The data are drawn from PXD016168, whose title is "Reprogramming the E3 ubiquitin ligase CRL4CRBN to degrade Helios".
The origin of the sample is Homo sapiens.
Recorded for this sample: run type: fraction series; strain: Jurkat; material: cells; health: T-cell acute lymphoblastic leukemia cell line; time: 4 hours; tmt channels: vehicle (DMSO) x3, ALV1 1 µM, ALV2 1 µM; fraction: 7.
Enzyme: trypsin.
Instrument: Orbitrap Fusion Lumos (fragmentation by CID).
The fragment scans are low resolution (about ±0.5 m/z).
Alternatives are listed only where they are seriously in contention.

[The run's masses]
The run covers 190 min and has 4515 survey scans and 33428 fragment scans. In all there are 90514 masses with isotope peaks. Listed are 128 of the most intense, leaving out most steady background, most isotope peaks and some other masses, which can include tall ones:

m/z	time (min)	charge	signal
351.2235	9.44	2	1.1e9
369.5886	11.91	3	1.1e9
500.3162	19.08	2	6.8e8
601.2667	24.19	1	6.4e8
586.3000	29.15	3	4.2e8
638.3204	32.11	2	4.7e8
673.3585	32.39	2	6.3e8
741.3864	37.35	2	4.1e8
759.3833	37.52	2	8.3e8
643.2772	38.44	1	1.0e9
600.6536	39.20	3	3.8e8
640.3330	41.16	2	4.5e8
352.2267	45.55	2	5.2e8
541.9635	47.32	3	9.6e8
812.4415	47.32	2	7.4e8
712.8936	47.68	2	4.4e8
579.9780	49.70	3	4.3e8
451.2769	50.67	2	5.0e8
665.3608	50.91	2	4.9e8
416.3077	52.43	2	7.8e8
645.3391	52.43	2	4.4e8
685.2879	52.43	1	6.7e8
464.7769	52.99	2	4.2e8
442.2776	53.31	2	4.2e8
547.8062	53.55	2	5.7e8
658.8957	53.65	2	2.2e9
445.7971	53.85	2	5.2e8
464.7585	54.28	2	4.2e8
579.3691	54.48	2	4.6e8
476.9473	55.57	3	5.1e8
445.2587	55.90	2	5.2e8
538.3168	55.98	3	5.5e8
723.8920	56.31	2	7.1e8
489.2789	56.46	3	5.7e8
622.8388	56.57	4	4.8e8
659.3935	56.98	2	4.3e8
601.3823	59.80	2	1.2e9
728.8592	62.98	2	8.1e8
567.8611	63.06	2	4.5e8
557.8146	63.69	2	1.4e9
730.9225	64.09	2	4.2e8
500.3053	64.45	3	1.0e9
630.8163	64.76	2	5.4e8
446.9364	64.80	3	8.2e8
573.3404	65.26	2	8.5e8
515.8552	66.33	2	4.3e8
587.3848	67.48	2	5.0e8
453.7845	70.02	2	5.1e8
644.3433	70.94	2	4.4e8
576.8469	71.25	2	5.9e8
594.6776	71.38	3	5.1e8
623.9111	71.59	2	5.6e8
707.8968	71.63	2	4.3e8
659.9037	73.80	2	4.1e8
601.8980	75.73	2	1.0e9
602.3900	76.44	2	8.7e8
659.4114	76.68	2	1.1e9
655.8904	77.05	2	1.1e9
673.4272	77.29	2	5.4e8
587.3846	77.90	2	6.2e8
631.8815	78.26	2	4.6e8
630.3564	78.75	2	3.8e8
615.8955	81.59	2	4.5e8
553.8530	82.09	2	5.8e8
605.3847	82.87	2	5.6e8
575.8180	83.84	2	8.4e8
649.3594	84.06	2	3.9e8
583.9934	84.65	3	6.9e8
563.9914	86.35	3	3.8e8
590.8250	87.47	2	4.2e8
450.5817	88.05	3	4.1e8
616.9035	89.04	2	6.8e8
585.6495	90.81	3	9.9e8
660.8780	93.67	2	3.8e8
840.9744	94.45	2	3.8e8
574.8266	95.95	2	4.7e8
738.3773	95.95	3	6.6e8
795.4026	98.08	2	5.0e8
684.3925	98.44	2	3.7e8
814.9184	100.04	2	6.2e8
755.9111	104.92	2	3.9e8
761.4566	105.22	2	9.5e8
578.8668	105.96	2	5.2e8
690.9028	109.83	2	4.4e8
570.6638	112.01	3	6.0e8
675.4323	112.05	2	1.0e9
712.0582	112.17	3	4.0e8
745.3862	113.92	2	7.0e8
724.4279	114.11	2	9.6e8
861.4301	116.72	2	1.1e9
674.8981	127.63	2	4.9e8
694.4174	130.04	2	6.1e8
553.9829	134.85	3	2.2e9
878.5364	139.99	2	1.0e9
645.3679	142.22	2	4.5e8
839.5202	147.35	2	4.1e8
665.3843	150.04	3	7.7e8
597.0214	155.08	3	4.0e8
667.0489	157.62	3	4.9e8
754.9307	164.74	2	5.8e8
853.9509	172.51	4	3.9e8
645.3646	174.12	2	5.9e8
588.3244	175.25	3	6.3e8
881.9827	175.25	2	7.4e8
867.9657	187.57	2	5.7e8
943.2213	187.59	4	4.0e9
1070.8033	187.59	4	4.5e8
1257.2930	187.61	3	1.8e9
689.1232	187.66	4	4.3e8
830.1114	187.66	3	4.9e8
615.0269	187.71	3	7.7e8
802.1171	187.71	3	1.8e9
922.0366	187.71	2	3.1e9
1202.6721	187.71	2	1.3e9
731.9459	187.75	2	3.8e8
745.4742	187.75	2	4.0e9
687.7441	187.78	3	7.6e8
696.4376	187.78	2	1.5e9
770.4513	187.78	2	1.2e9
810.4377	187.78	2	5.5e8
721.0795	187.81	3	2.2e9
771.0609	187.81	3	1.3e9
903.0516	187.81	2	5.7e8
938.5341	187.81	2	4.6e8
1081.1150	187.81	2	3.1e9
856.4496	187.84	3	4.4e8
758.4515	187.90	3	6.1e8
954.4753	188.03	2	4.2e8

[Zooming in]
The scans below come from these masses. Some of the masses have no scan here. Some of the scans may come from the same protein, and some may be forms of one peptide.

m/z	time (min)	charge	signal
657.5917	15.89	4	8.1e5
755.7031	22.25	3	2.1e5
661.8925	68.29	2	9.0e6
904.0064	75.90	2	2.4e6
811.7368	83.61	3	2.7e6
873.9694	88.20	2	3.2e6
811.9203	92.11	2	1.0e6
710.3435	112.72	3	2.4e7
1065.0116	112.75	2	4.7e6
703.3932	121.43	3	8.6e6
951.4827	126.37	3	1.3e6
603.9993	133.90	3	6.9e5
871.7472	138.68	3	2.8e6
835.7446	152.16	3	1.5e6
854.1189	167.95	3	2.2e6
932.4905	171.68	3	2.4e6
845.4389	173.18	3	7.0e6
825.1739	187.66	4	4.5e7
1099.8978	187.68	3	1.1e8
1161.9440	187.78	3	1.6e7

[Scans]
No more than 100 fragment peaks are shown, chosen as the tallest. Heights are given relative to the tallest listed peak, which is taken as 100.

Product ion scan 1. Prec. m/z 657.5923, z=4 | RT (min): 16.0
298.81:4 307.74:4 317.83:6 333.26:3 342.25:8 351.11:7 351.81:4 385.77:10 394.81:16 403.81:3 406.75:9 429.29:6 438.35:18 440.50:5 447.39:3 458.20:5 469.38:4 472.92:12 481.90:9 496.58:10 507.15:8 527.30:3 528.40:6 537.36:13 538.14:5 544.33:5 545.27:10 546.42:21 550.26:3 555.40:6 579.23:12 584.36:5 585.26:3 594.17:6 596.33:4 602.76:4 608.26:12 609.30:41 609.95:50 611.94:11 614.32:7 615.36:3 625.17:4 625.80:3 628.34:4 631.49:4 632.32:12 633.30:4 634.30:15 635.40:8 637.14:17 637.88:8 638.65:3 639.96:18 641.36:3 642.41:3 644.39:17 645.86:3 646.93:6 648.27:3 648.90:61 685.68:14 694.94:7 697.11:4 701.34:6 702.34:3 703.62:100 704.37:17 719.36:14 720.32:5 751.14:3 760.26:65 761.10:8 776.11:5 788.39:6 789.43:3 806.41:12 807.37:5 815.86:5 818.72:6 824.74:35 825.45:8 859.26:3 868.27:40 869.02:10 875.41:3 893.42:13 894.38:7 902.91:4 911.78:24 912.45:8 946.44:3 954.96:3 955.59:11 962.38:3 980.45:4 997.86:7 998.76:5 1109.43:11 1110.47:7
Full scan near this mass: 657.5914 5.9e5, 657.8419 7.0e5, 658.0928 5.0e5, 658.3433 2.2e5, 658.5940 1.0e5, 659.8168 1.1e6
Rank 1: [TMT6plex]-GGGGSSSSSSELSTPEK[TMT6plex]PPHQR, confident, 99%
Marked peaks: y4 = 537.36; y5 +P = 634.30; y6++ +K[TMT6plex] = 496.58; y8++ +PE = 609.30; y10++ +ST = 703.62; y11++ +L = 760.26; y11+++ = 507.15; y12++ +E = 824.74; y13++ +S = 868.27; y13+++ = 579.23; y14++ +S = 911.78; y14+++ = 608.26; y15++ +S = 954.96; y15+++ = 637.14; b4 = 458.20; b5 +S = 545.27; b6 +S = 632.32; b7 +S = 719.36; b8 +S = 806.41; b9 +S = 893.42; b10 +S = 980.45; b11 +E = 1109.43; b12++ +L = 611.94; b5-H2O = 527.30; b6-H2O = 614.32; b7-H2O = 701.34; b8-H2O = 788.39; b9-H2O = 875.41; b11-H2O++ = 546.42; b6-H2O iso1 = 615.36; b6 iso1 = 633.30; y5 iso1 = 635.40; b7-H2O iso1 = 702.34; b7 iso1 = 720.32; b8-H2O iso1 = 789.43; b8 iso1 = 807.37; b9 iso1 = 894.38; b11 iso1 = 1110.47

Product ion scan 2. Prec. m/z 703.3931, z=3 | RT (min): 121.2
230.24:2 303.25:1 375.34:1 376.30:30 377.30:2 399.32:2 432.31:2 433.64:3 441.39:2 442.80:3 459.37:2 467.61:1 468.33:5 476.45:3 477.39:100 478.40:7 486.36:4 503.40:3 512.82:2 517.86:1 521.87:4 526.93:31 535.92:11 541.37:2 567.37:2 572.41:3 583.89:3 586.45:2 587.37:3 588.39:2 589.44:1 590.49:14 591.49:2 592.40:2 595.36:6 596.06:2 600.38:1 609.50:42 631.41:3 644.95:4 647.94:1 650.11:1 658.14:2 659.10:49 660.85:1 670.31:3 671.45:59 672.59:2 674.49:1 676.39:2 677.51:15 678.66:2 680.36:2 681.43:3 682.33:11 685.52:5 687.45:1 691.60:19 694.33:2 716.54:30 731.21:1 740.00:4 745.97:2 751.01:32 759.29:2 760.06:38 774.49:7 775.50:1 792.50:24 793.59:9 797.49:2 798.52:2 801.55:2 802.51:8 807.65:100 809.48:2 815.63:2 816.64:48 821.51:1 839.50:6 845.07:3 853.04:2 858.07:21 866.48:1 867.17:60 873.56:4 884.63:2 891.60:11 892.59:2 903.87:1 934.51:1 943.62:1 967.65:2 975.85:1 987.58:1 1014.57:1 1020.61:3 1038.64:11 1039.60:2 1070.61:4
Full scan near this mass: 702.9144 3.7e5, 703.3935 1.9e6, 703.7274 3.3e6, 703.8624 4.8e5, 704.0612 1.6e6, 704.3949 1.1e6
Rank 1: no reliable match

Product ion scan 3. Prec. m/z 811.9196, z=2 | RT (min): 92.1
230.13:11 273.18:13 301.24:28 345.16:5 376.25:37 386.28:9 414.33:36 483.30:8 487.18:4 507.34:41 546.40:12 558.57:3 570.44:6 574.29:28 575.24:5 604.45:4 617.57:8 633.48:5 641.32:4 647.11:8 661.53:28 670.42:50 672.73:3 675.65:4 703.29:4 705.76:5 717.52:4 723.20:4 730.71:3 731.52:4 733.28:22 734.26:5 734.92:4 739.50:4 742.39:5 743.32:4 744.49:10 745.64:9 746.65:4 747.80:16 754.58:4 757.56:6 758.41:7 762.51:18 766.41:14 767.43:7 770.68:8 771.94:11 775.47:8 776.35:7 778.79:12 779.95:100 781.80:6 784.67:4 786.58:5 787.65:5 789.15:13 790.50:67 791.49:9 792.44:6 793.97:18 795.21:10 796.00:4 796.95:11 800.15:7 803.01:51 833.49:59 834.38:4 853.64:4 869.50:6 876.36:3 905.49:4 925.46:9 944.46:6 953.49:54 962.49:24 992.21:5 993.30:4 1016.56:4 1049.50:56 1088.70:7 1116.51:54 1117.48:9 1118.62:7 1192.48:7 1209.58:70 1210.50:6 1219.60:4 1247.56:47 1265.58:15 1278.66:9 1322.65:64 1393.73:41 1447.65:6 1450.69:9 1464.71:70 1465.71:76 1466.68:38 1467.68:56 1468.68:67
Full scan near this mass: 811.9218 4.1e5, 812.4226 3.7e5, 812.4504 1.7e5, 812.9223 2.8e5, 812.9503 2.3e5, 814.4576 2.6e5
Rank 1: [TMT6plex]-ALC[Carbamidomethyl]SEYYMK[TMT6plex], confident, 99%
Marked peaks: y1 +K[TMT6plex] = 376.25; y2 +M = 507.34; y3 +Y = 670.42; y4 +Y = 833.49; y5 +E = 962.49; y6 +S = 1049.50; y7 +C[Carbamidomethyl] = 1209.58; y8 +L = 1322.65; b1 +[TMT6plex]-A = 301.24; b2 +L = 414.33; b3 +C[Carbamidomethyl] = 574.29; b5 +SE = 790.50; b6 +Y = 953.49; b7 +Y = 1116.51; b8 +M = 1247.56; y5-H2O = 944.46; y7-NH3 = 1192.48; a1 = 273.18; a2 = 386.28; a3 = 546.40; a4 = 633.48; a6 = 925.46; a8 = 1219.60; p-H2O++ = 803.01; b3 iso1 = 575.24; b5 iso1 = 791.49; y4 iso1 = 834.38; b7 iso1 = 1117.48; y7 iso1 = 1210.50

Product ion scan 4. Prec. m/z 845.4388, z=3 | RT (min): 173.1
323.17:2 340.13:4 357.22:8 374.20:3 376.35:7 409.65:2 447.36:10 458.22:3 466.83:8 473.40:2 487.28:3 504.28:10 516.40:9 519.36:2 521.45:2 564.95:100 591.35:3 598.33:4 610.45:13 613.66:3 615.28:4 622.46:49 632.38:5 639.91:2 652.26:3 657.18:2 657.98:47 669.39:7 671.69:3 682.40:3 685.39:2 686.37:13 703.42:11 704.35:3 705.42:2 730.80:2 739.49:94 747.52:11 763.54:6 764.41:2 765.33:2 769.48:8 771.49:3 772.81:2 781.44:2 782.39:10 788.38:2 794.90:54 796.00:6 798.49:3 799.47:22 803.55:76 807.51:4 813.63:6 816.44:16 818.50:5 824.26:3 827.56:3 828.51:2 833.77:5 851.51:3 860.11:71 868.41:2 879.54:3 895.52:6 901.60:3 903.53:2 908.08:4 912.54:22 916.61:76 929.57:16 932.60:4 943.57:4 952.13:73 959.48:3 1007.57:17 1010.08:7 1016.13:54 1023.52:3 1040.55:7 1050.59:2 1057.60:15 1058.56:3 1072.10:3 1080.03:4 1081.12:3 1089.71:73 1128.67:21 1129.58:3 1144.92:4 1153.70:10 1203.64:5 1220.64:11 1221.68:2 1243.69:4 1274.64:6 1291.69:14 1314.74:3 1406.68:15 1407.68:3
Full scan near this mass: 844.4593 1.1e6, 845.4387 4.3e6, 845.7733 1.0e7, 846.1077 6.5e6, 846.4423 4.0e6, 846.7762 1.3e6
Rank 1: NNQFQALLQYADPVNAHYAK[TMT6plex], confident, 99%
Marked peaks: y1 +K[TMT6plex] = 376.35; y2 +A = 447.36; y3 +Y = 610.45; y4 +H = 747.52; y5 +A = 818.50; y6 +N = 932.60; y6++ = 466.83; y7++ +V = 516.40; y8 +P = 1128.67; y8++ = 564.95; y9 +D = 1243.69; y9++ = 622.46; y10 +A = 1314.74; y10++ = 657.98; y11++ +Y = 739.49; y12++ +Q = 803.55; y13++ +L = 860.11; y14++ +L = 916.61; y15++ +A = 952.13; y16++ +Q = 1016.13; y17++ +F = 1089.71; y18++ +Q = 1153.70; y18+++ = 769.48; b3 +NNQ = 357.22; b4 +F = 504.28; b5 +Q = 632.38; b6 +A = 703.42; b7 +L = 816.44; b8 +L = 929.57; b9 +Q = 1057.60; b10 +Y = 1220.64; b11 +A = 1291.69; b12 +D = 1406.68; b19++ = 1080.03; b3-NH3 = 340.13; b5-NH3 = 615.28; b6-H2O = 685.39; b6-NH3 = 686.37; b7-NH3 = 799.47; b8-NH3 = 912.54; b9-NH3 = 1040.55; b6 iso1 = 704.35; b9 iso1 = 1058.56; y8 iso1 = 1129.58; b10 iso1 = 1221.68; b12 iso1 = 1407.68

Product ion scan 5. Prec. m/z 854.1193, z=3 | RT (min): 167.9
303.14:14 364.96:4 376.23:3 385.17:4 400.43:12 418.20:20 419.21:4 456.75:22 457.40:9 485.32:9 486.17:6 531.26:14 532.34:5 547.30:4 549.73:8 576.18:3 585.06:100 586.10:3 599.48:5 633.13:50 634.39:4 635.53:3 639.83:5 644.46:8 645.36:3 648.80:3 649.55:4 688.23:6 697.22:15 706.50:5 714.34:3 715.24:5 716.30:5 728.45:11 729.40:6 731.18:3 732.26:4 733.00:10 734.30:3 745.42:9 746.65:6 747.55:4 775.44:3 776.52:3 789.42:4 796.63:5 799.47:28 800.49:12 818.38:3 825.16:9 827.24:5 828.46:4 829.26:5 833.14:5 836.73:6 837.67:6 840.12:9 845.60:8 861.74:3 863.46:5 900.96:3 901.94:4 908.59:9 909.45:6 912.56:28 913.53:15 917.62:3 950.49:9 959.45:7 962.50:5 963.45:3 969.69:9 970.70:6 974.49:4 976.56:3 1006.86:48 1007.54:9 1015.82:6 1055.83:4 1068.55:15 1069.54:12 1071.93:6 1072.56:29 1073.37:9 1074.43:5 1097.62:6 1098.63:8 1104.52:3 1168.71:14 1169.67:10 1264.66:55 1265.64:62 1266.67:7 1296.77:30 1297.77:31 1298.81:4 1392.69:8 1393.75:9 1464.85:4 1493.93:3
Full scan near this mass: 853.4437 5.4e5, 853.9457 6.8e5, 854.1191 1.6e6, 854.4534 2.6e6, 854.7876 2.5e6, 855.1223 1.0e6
Rank 1: [TMT6plex]-GQALEALGQAQPVC[Carbamidomethyl]YTLLDQR, confident, 99%
Marked peaks: y2 +QR = 303.14; y3 +D = 418.20; y4 +L = 531.26; y5 +L = 644.46; y6 +T = 745.42; y8 +C[Carbamidomethyl]Y = 1068.55; y10 +PV = 1264.66; y10++ = 633.13; y11 +Q = 1392.69; y13++ +QA = 796.63; y14++ +G = 825.16; b4 = 599.48; b5 +E = 728.45; b6 +A = 799.47; b6++ = 400.43; b7 +L = 912.56; b7++ = 456.75; b8 +G = 969.69; b8++ = 485.32; b9 +Q = 1097.62; b10 +A = 1168.71; b10++ = 585.06; b11 +Q = 1296.77; b12 +P = 1393.75; b18++ = 1072.56; b17-H2O++ = 1006.86; y11++ or b12++ = 697.22; y7 or b15++ = 908.59; y3 iso1 = 419.21; y4 iso1 = 532.34; y5 iso1 = 645.36; b5 iso1 = 729.40; b6 iso1 = 800.49; b7 iso1 = 913.53; b8 iso1 = 970.70; y8 iso1 = 1069.54; b10 iso1 = 1169.67

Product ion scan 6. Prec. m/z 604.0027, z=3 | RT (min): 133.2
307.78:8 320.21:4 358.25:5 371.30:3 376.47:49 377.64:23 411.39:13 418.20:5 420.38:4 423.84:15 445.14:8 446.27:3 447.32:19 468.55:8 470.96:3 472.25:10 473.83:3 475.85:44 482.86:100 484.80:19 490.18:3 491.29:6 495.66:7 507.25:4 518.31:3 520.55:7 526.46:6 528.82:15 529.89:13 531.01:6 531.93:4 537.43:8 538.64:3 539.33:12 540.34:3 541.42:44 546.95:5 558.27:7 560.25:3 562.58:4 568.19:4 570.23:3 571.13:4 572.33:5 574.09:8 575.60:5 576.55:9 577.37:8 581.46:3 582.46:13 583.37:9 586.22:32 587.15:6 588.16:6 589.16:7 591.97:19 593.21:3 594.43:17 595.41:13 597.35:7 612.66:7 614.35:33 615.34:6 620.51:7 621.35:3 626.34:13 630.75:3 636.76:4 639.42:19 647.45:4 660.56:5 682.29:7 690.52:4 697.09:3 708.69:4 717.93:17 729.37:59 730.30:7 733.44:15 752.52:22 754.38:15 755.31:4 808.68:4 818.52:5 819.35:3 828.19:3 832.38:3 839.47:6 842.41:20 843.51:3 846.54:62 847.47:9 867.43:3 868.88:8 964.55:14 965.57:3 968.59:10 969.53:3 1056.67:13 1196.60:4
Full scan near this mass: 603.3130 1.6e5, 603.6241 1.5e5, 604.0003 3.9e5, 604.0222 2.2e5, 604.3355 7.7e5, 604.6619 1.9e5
Rank 1: [TMT6plex]-QPAIISQ[Deamidated]LDPVNER, confident, 98%
Marked peaks: y3 +NER = 418.20; y5 +PV = 614.35; y6 +D = 729.37; y7 +L = 842.41; y10++ +ISQ[Deamidated] = 586.22; b1 +[TMT6plex]-Q = 358.25; b3 +PA = 526.46; b4 +I = 639.42; b5 +I = 752.52; b6 +S = 839.47; b7 +Q[Deamidated] = 968.59; b7++ = 484.80; b8++ +L = 541.42; b9 +D = 1196.60; b12++ +PVN = 754.38; y13-H2O++ = 717.93; b7-H2O++ = 475.85; y5 iso1 = 615.34; y6 iso1 = 730.30; y7 iso1 = 843.51; b7 iso1 = 969.53

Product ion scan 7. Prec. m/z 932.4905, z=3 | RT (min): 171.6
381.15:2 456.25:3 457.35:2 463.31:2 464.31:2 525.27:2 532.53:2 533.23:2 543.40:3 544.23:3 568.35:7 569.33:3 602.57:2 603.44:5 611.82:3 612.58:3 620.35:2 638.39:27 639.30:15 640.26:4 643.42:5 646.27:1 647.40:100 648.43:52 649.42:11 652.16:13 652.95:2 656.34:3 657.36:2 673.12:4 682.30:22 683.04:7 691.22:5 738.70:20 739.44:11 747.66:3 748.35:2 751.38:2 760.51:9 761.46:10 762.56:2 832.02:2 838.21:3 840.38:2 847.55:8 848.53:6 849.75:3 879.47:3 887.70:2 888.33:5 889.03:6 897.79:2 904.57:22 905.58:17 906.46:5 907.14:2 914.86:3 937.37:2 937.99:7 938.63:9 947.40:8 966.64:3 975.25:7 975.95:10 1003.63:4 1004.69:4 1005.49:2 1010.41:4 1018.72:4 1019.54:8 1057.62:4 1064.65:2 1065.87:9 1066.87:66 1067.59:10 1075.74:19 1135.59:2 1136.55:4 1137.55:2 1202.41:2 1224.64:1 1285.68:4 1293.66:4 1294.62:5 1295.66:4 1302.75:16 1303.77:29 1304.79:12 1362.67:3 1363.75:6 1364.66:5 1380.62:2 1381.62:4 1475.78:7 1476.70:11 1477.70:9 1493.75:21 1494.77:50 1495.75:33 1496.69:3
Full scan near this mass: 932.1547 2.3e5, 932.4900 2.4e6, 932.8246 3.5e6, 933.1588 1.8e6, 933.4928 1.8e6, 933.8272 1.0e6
Rank 1: [TMT6plex]-WETTMGEASASIPTTVGSLPSSK[TMT6plex], confident, 99%
Marked peaks: y4 = 647.40; y5 +L = 760.51; y6 +S = 847.55; y7 +G = 904.57; y8 +V = 1003.63; y11 +PTT = 1302.75; y11++ = 652.16; y20++ = 1075.74; b7 = 1064.65; b8 +A = 1135.59; b10 +SA = 1293.66; b11 +S = 1380.62; b12 +I = 1493.75; b18++ = 1018.72; b11-H2O = 1362.67; b12-H2O++ = 738.70; b11-H2O++ or b11-NH3++ = 682.30; y4 iso1 = 648.43

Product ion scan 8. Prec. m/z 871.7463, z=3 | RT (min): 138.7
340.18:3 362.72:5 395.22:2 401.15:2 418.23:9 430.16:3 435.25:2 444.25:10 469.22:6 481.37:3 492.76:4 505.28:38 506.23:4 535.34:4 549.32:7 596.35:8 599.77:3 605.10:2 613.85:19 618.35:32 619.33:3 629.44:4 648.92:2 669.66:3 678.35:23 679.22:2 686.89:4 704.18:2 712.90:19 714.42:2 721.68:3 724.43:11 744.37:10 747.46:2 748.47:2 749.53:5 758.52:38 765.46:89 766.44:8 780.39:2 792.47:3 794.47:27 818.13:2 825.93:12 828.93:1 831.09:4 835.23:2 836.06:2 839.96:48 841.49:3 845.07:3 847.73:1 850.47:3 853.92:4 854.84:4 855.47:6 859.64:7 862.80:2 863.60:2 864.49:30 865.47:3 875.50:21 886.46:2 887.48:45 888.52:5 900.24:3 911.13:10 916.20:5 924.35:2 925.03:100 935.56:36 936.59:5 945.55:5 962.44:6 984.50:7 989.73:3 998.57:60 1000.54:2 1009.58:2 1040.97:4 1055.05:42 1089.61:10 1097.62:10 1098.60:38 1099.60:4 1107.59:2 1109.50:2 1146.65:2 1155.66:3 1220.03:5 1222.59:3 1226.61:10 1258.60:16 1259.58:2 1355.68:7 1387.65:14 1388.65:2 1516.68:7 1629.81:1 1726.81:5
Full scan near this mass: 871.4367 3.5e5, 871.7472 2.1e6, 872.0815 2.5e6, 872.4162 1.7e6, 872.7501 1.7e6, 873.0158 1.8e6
Rank 1: [TMT6plex]-NHDQYPLEEC[Carbamidomethyl]YAVFISNER, confident, 99%
Marked peaks: y3 +NER = 418.23; y4 +S = 505.28; y5 +I = 618.35; y6 +F = 765.46; y7 +V = 864.49; y8 +A = 935.56; y10 +C[Carbamidomethyl]Y = 1258.60; y11 +E = 1387.65; y12 +E = 1516.68; y13 +L = 1629.81; y14 +P = 1726.81; y15++ +Y = 945.55; y16++ +Q = 1009.58; b2 +[TMT6plex]-NH = 481.37; b3 +D = 596.35; b4 +Q = 724.43; b4++ = 362.72; b5 +Y = 887.48; b5++ = 444.25; b6 +P = 984.50; b6++ = 492.76; b7 +L = 1097.62; b8 +E = 1226.61; b8++ = 613.85; b9 +E = 1355.68; b9++ = 678.35; b10++ +C[Carbamidomethyl] = 758.52; b11++ +Y = 839.96; b12++ +A = 875.50; b13++ +V = 925.03; b14++ +F = 998.57; b15++ +I = 1055.05; b17++ +SN = 1155.66; b18++ +E = 1220.03; y6-H2O = 747.46; b16-H2O++ = 1089.61; y9 or b16++ = 1098.60; y4 iso1 = 506.23; y5 iso1 = 619.33; y6 iso1 = 766.44; y7 iso1 = 865.47; b5 iso1 = 888.52; y8 iso1 = 936.59; y10 iso1 = 1259.58; y11 iso1 = 1388.65

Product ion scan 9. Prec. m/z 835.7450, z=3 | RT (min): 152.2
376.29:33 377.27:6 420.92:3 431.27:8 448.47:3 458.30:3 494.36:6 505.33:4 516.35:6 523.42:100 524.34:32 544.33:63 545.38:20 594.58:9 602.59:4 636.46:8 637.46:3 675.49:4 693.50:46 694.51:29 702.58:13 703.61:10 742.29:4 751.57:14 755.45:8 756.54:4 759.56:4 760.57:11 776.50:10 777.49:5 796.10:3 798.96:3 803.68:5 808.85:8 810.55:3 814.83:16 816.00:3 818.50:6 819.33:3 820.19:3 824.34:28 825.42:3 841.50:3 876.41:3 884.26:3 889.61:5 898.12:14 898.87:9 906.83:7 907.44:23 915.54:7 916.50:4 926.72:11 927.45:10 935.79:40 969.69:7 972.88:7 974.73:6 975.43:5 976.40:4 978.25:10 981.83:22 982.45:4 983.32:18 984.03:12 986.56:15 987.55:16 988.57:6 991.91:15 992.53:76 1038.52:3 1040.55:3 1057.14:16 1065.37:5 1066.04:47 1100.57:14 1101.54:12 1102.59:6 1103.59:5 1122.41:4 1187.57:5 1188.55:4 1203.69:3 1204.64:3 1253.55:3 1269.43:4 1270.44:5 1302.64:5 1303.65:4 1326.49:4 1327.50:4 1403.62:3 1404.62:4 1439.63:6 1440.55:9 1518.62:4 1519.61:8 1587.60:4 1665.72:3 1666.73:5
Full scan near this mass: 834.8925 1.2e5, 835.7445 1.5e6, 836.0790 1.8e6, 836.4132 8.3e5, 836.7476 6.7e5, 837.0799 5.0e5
Rank 1: [TMT6plex]-SNLPNC[Carbamidomethyl]ANSDTDFM[Oxidation]GLFK[TMT6plex], confident, 99%
Marked peaks: y1 +K[TMT6plex] = 376.29; y2 +F = 523.42; y3 +L = 636.46; y4 +G = 693.50; y6 +FM[Oxidation] = 987.55; y8 +TD = 1203.69; y11++ +NSD = 760.57; y12++ +A = 796.10; y15++ +PNC[Carbamidomethyl] = 981.83; b2 +[TMT6plex]-SN = 431.27; b3 +L = 544.33; b5 +PN = 755.45; b6 +C[Carbamidomethyl] = 915.54; b7 +A = 986.56; b8 +N = 1100.57; b9 +S = 1187.57; b9++ = 594.58; b10 +D = 1302.64; b11 +T = 1403.62; b11++ = 702.58; b12 +D = 1518.62; b13 +F = 1665.72; b15++ +M[Oxidation]G = 935.79; b16++ +L = 991.91; y2-H2O = 505.33; y4-H2O = 675.49; b13-H2O++ = 824.34; b14-H2O++ = 898.12; b15-H2O++ = 926.72; a3 = 516.35; y11-H2O++ or b12-NH3++ = 751.57; y1 iso1 = 377.27; y2 iso1 = 524.34; b3 iso1 = 545.38; y3 iso1 = 637.46; b5 iso1 = 756.54; b6 iso1 = 916.50; y6 iso1 = 988.57; b8 iso1 = 1101.54; b10 iso1 = 1303.65

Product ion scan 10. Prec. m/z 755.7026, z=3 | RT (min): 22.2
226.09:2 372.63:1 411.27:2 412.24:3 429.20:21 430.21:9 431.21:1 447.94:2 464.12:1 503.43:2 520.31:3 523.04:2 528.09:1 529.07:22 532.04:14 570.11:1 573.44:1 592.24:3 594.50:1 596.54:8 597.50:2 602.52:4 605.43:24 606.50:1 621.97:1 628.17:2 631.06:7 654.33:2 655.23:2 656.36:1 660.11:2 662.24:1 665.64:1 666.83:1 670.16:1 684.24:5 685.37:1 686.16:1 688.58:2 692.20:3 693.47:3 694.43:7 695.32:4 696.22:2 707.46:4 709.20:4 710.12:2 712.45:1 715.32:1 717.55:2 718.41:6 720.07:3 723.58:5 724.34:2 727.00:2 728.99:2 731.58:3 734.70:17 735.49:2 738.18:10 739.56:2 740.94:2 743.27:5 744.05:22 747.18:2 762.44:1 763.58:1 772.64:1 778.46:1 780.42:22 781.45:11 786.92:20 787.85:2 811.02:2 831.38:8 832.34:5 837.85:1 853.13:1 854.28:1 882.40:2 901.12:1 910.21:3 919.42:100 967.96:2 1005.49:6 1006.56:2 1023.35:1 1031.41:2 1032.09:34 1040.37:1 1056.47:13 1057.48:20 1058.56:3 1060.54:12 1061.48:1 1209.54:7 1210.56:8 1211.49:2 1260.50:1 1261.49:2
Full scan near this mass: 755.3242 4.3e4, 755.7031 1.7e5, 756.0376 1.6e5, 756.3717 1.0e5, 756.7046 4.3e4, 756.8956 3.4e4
Rank 1: [TMT6plex]-YAQTSPQGM[Oxidation]PQHPPAPQGQ, confident, 99%
Marked peaks: y4 = 429.20; y7 +PPA = 694.43; y8 +H = 831.38; y10 +PQ = 1056.47; y10++ = 529.07; y11++ +M[Oxidation] = 602.52; y12++ +G = 631.06; y14++ +PQ = 743.27; b3 +[TMT6plex]-YAQ = 592.24; b4 +T = 693.47; b5 +S = 780.42; b7 +PQ = 1005.49; b8++ +G = 532.04; b9 +M[Oxidation] = 1209.54; b9++ = 605.43; b15++ = 919.42; b17++ +PQ = 1031.41; y4-NH3 = 412.24; b9-H2O++ = 596.54; y7 iso1 = 695.32; b5 iso1 = 781.45; y8 iso1 = 832.34; b7 iso1 = 1006.56

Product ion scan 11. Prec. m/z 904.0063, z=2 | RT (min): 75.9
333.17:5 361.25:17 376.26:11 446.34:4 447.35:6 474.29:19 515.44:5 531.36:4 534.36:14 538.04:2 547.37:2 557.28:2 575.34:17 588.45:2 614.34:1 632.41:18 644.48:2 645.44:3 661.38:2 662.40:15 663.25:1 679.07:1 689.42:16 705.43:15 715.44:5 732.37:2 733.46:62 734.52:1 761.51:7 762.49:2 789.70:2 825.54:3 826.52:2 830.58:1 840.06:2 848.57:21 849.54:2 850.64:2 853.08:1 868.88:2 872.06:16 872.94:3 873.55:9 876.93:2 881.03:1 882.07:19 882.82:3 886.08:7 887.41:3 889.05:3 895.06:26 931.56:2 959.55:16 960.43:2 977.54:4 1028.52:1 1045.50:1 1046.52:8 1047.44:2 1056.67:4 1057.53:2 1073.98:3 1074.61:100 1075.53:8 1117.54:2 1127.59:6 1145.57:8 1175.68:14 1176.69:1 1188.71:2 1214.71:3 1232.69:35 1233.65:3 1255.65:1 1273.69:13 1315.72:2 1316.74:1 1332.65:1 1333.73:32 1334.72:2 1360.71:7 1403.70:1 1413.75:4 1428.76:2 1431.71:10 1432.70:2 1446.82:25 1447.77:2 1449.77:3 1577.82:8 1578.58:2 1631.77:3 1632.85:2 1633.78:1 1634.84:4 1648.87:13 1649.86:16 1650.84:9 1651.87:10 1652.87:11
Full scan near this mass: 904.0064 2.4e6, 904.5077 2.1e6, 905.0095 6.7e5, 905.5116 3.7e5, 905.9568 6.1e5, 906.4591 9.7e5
Rank 1: [TMT6plex]-MLTGTPESVQSAK[TMT6plex], confident, 99%
Marked peaks: y1 +K[TMT6plex] = 376.26; y2 +A = 447.35; y3 +S = 534.36; y4 +Q = 662.40; y5 +V = 761.51; y6 +S = 848.57; y7 +E = 977.54; y8 +P = 1074.61; y9 +T = 1175.68; y10 +G = 1232.69; y11 +T = 1333.73; y12 +L = 1446.82; b1 +[TMT6plex]-M = 361.25; b2 +L = 474.29; b3 +T = 575.34; b4 +G = 632.41; b5 +T = 733.46; b7 +PE = 959.55; b8 +S = 1046.52; b9 +V = 1145.57; b10 +Q = 1273.69; b11 +S = 1360.71; b12 +A = 1431.71; y4-NH3 = 645.44; y8-H2O = 1056.67; y10-H2O = 1214.71; y11-H2O = 1315.72; b5-H2O = 715.44; b9-H2O = 1127.59; b12-H2O = 1413.75; a1 = 333.17; a2 = 446.34; a3 = 547.37; a5 = 705.43; p-H2O++ = 895.06; y4 iso1 = 663.25; b5 iso1 = 734.52; y5 iso1 = 762.49; y6 iso1 = 849.54; b7 iso1 = 960.43; b8 iso1 = 1047.44; y8 iso1 = 1075.53; y9 iso1 = 1176.69; y10 iso1 = 1233.65; y11 iso1 = 1334.72; b12 iso1 = 1432.70; y12 iso1 = 1447.77

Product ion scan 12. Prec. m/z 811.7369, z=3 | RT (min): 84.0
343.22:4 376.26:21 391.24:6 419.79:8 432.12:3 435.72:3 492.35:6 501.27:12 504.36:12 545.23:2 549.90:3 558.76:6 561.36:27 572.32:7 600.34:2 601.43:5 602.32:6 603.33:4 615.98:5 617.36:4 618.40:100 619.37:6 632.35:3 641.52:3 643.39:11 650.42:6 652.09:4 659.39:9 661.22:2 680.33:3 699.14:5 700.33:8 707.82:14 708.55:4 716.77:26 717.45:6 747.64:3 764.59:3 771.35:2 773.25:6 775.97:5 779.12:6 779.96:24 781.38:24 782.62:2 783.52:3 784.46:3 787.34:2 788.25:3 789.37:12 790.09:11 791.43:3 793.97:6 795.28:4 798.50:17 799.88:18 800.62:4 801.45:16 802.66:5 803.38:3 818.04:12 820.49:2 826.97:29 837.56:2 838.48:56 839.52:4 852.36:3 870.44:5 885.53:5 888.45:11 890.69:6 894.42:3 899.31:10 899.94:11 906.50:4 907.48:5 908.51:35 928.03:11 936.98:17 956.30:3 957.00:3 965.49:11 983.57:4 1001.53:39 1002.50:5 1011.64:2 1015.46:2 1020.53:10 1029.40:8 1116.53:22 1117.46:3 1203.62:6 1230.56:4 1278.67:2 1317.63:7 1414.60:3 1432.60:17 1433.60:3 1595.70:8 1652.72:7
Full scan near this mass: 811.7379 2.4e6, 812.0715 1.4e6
Rank 1: [TMT6plex]-IGGDAGTSLN[Deamidated]SNDYGYGGQK[TMT6plex], fairly confident, 90%
Marked peaks: y1 +K[TMT6plex] = 376.26; y2 +Q = 504.36; y3 +G = 561.36; y4 +G = 618.40; y5 +Y = 781.38; y5++ = 391.24; y6 +G = 838.48; y9 +NDY = 1230.56; b1 +[TMT6plex]-I = 343.22; b4 +GGD = 572.32; b5 +A = 643.39; b6 +G = 700.33; b7 +T = 801.45; b8 +S = 888.45; b11 +LN[Deamidated]S = 1203.62; b11++ = 602.32; b14 +NDY = 1595.70; b14++ = 798.50; b15 +G = 1652.72; b15++ = 826.97; b16++ +Y = 908.51; b17++ +G = 936.98; b18++ +G = 965.49; y4-H2O = 600.34; y6-H2O = 820.49; b8-H2O = 870.44; b14-H2O++ = 789.37; b15-H2O++ = 818.04; b16-H2O++ = 899.31; b17-H2O++ = 928.03; b19-H2O++ = 1020.53; y7++ or b9++ = 501.27; y10++ or b12++ = 659.39; b13-H2O++ or y11-H2O++ = 707.82; y11++ or b13++ = 716.77; y7 or b9 = 1001.53; y8 or b10 = 1116.53; y11 or b13 = 1432.60; y4 iso1 = 619.37; y6 iso1 = 839.52

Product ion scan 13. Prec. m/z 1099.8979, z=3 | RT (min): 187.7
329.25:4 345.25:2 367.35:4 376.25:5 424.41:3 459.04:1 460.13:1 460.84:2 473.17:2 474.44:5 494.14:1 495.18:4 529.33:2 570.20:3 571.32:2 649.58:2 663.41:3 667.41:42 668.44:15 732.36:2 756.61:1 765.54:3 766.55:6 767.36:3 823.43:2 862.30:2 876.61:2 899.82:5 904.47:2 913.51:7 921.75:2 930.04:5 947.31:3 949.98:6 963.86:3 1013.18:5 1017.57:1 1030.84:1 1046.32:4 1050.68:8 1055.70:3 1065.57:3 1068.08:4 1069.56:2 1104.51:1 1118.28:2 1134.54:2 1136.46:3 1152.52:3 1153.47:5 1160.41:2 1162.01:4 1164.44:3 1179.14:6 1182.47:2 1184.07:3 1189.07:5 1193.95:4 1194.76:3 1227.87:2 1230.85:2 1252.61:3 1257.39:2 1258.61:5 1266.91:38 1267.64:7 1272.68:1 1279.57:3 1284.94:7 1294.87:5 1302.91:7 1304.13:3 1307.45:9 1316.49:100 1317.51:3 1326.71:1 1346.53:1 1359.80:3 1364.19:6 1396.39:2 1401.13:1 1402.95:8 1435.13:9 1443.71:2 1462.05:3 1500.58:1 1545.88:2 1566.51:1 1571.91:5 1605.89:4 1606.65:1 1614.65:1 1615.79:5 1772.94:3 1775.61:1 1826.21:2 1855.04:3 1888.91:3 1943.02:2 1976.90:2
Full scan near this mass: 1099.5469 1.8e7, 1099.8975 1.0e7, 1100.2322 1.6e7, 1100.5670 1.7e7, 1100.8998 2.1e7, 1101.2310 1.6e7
Rank 1: [TMT6plex]-TYPVQEYFLEDC[Carbamidomethyl]IQMTHFVPPPK[TMT6plex], confident, 99%
Marked peaks: y1 +K[TMT6plex] = 376.25; y4 +PPP = 667.41; y5 +V = 766.55; y6 +F = 913.51; y7 +H = 1050.68; y21++ = 1402.95; b18++ = 1266.91; b19++ +V = 1316.49; b19-H2O++ = 1307.45; y4 iso1 = 668.44; y5 iso1 = 767.36

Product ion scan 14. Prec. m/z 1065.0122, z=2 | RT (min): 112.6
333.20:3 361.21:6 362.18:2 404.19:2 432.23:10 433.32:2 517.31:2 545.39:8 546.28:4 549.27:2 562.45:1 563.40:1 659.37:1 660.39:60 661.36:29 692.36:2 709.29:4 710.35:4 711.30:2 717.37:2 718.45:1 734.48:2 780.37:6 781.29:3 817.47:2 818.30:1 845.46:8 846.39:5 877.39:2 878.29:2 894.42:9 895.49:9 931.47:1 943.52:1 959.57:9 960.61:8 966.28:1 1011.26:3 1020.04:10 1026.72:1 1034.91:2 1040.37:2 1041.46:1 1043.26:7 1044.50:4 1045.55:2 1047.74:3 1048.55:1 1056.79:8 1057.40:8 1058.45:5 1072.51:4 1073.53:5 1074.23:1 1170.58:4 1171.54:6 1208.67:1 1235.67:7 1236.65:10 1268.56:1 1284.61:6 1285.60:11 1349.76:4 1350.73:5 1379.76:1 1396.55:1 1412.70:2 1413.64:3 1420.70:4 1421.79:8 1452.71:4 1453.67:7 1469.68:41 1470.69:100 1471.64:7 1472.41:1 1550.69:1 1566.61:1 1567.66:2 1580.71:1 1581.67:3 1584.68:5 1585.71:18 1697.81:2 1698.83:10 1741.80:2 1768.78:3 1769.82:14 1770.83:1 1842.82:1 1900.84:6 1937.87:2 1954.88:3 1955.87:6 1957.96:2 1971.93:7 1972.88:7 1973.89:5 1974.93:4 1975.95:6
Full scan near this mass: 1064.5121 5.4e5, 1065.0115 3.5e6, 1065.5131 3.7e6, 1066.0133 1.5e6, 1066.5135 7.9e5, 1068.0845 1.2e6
Rank 1: [TMT6plex]-MALDGQNIYNAC[Carbamidomethyl]C[Carbamidomethyl]TLR, confident, 99%
Marked peaks: y4 = 549.27; y5 +C[Carbamidomethyl] = 709.29; y6 +A = 780.37; y7 +N = 894.42; y8 +Y = 1057.40; y9 +I = 1170.58; y10 +N = 1284.61; y11 +Q = 1412.70; y12 +G = 1469.68; y13 +D = 1584.68; y14 +L = 1697.81; y15 +A = 1768.78; b1 +[TMT6plex]-M = 361.21; b2 +A = 432.23; b3 +L = 545.39; b4 +D = 660.39; b5 +G = 717.37; b6 +Q = 845.46; b7 +N = 959.57; b8 +I = 1072.51; b9 +Y = 1235.67; b10 +N = 1349.76; b11 +A = 1420.70; b15 = 1954.88; y7-NH3 = 877.39; y12-NH3 = 1452.71; y13-NH3 = 1567.66; a1 = 333.20; a3 = 517.31; p-NH3++ = 1056.79; b1 iso1 = 362.18; b2 iso1 = 433.32; b4 iso1 = 661.36; b5 iso1 = 718.45; y6 iso1 = 781.29; b6 iso1 = 846.39; y8 iso1 = 1058.45

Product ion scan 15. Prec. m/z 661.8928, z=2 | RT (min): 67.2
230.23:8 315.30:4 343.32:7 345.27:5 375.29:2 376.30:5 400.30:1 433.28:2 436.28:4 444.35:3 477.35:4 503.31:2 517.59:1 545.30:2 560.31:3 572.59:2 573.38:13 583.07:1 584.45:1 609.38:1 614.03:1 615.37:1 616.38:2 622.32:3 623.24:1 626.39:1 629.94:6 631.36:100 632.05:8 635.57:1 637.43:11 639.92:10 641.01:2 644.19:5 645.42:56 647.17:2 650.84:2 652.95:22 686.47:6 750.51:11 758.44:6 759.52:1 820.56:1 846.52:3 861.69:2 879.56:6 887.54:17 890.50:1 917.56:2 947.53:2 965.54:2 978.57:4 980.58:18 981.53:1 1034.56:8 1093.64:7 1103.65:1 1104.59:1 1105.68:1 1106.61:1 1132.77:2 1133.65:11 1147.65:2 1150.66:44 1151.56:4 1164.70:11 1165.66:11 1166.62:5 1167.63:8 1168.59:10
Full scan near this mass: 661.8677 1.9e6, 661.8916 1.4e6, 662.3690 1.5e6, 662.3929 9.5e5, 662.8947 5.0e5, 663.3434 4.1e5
Rank 1: [TMT6plex]-LTEIC[Carbamidomethyl]TK[TMT6plex], confident, 99%
Marked peaks: y1 +K[TMT6plex] = 376.30; y2 +T = 477.35; y3 +C[Carbamidomethyl] = 637.43; y4 +I = 750.51; y5 +E = 879.56; y6 +T = 980.58; b1 +[TMT6plex]-L = 343.32; b2 +T = 444.35; b3 +E = 573.38; b4 +I = 686.47; b5 +C[Carbamidomethyl] = 846.52; b6 +T = 947.53; a1 = 315.30; p-H2O++ = 652.95; y6 iso1 = 981.53

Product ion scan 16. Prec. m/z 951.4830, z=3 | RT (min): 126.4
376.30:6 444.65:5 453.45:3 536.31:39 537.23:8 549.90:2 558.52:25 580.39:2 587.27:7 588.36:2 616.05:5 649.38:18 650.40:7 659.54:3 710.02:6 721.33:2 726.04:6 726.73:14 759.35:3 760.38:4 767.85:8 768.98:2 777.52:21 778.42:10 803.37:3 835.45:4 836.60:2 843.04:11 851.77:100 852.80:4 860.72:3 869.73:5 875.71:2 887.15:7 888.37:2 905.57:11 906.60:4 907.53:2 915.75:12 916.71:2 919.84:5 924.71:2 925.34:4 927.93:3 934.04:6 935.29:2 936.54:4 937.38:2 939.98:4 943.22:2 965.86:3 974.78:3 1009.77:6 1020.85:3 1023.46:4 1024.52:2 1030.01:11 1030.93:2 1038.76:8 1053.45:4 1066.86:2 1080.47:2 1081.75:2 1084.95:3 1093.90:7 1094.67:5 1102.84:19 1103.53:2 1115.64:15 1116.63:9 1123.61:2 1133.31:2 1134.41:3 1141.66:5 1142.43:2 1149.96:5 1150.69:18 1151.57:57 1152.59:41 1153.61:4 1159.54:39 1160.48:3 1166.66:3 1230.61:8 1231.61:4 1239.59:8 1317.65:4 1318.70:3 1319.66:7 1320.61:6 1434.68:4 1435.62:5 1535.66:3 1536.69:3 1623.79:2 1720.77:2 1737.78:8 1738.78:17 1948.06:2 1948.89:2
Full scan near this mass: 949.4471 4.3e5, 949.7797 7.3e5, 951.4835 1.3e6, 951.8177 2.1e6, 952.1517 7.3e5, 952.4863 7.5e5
Rank 1: DIIEHLNTSGAPADTSDPLQQIC[Carbamidomethyl]K[TMT6plex], confident, 99%
Marked peaks: y1 +K[TMT6plex] = 376.30; y2 +C[Carbamidomethyl] = 536.31; y3 +I = 649.38; y4 +Q = 777.52; y5 +Q = 905.57; y7 +PL = 1115.64; y7++ = 558.52; y9 +SD = 1317.65; y13++ = 851.77; y14++ +A = 887.15; y15++ +G = 915.75; b6 = 721.33; b7 +N = 835.45; b8 +T = 936.54; b9 +S = 1023.46; b10 +G = 1080.47; b11 +A = 1151.57; b13 +PA = 1319.66; b14 +D = 1434.68; b15 +T = 1535.66; b17 +SD = 1737.78; b19 +PL = 1948.06; b21++ +QQ = 1102.84; b22++ +I = 1159.54; y4-NH3 = 760.38; b17-NH3 = 1720.77; y2 iso1 = 537.23; y3 iso1 = 650.40; y4 iso1 = 778.42; b7 iso1 = 836.60; y5 iso1 = 906.60; b8 iso1 = 937.38; b9 iso1 = 1024.52; y7 iso1 = 1116.63; b11 iso1 = 1152.59; y9 iso1 = 1318.70; b13 iso1 = 1320.61; b15 iso1 = 1536.69; b19 iso1 = 1948.89

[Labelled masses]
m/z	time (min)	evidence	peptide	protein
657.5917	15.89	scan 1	[TMT6plex]-GGGGSSSSSSELSTPEK[TMT6plex]PPHQR	TSC1
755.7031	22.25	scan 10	[TMT6plex]-YAQTSPQGM[Oxidation]PQHPPAPQGQ	FUBP1
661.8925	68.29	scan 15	[TMT6plex]-LTEIC[Carbamidomethyl]TK[TMT6plex]	MED16 (or a close relative)
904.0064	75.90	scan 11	[TMT6plex]-MLTGTPESVQSAK[TMT6plex]	FUBP1
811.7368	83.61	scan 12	[TMT6plex]-IGGDAGTSLN[Deamidated]SNDYGYGGQK[TMT6plex]	FUBP1
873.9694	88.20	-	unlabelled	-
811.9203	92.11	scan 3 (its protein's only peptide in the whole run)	[TMT6plex]-ALC[Carbamidomethyl]SEYYMK[TMT6plex]	TBCD (rests on one peptide)
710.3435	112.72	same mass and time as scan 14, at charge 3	[TMT6plex]-MALDGQNIYNAC[Carbamidomethyl]C[Carbamidomethyl]TLR	PTBP3
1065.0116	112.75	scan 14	[TMT6plex]-MALDGQNIYNAC[Carbamidomethyl]C[Carbamidomethyl]TLR	PTBP3
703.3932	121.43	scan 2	unlabelled	-
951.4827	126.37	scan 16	DIIEHLNTSGAPADTSDPLQQIC[Carbamidomethyl]K[TMT6plex]	NUP62
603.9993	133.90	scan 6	[TMT6plex]-QPAIISQ[Deamidated]LDPVNER	DHX9
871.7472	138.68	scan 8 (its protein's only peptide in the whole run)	[TMT6plex]-NHDQYPLEEC[Carbamidomethyl]YAVFISNER	NTAQ1 (rests on one peptide)
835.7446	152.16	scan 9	[TMT6plex]-SNLPNC[Carbamidomethyl]ANSDTDFM[Oxidation]GLFK[TMT6plex]	CRYBG1
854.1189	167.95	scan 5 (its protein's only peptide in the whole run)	[TMT6plex]-GQALEALGQAQPVC[Carbamidomethyl]YTLLDQR	NEIL2 (rests on one peptide)
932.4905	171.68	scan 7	[TMT6plex]-WETTMGEASASIPTTVGSLPSSK[TMT6plex]	TSC1
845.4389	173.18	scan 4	NNQFQALLQYADPVNAHYAK[TMT6plex]	PTBP3
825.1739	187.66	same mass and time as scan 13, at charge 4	[TMT6plex]-TYPVQEYFLEDC[Carbamidomethyl]IQMTHFVPPPK[TMT6plex]	DHX9
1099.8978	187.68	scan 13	[TMT6plex]-TYPVQEYFLEDC[Carbamidomethyl]IQMTHFVPPPK[TMT6plex]	DHX9
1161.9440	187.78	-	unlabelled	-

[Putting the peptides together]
- Scans 1 and 7: 2 peptides of Hamartin (TSC1, Q92574). These scans cover residues 1034-1055 and 1063-1085 of its 1164 residues.
- Scans 4 and 14: 2 peptides of Polypyrimidine tract-binding protein 3 (PTBP3, O95758). These scans cover residues 217-252 of its 552 residues.
- Scans 6 and 13: 2 peptides of ATP-dependent RNA helicase A (DHX9, Q08211). These scans cover residues 567-589 and 1117-1130 of its 1270 residues.
- Scans 10, 11 and 12: 3 peptides of Far upstream element-binding protein 1 (FUBP1, Q96AE4). These scans cover residues 45-64, 149-161 and 626-644 of its 644 residues.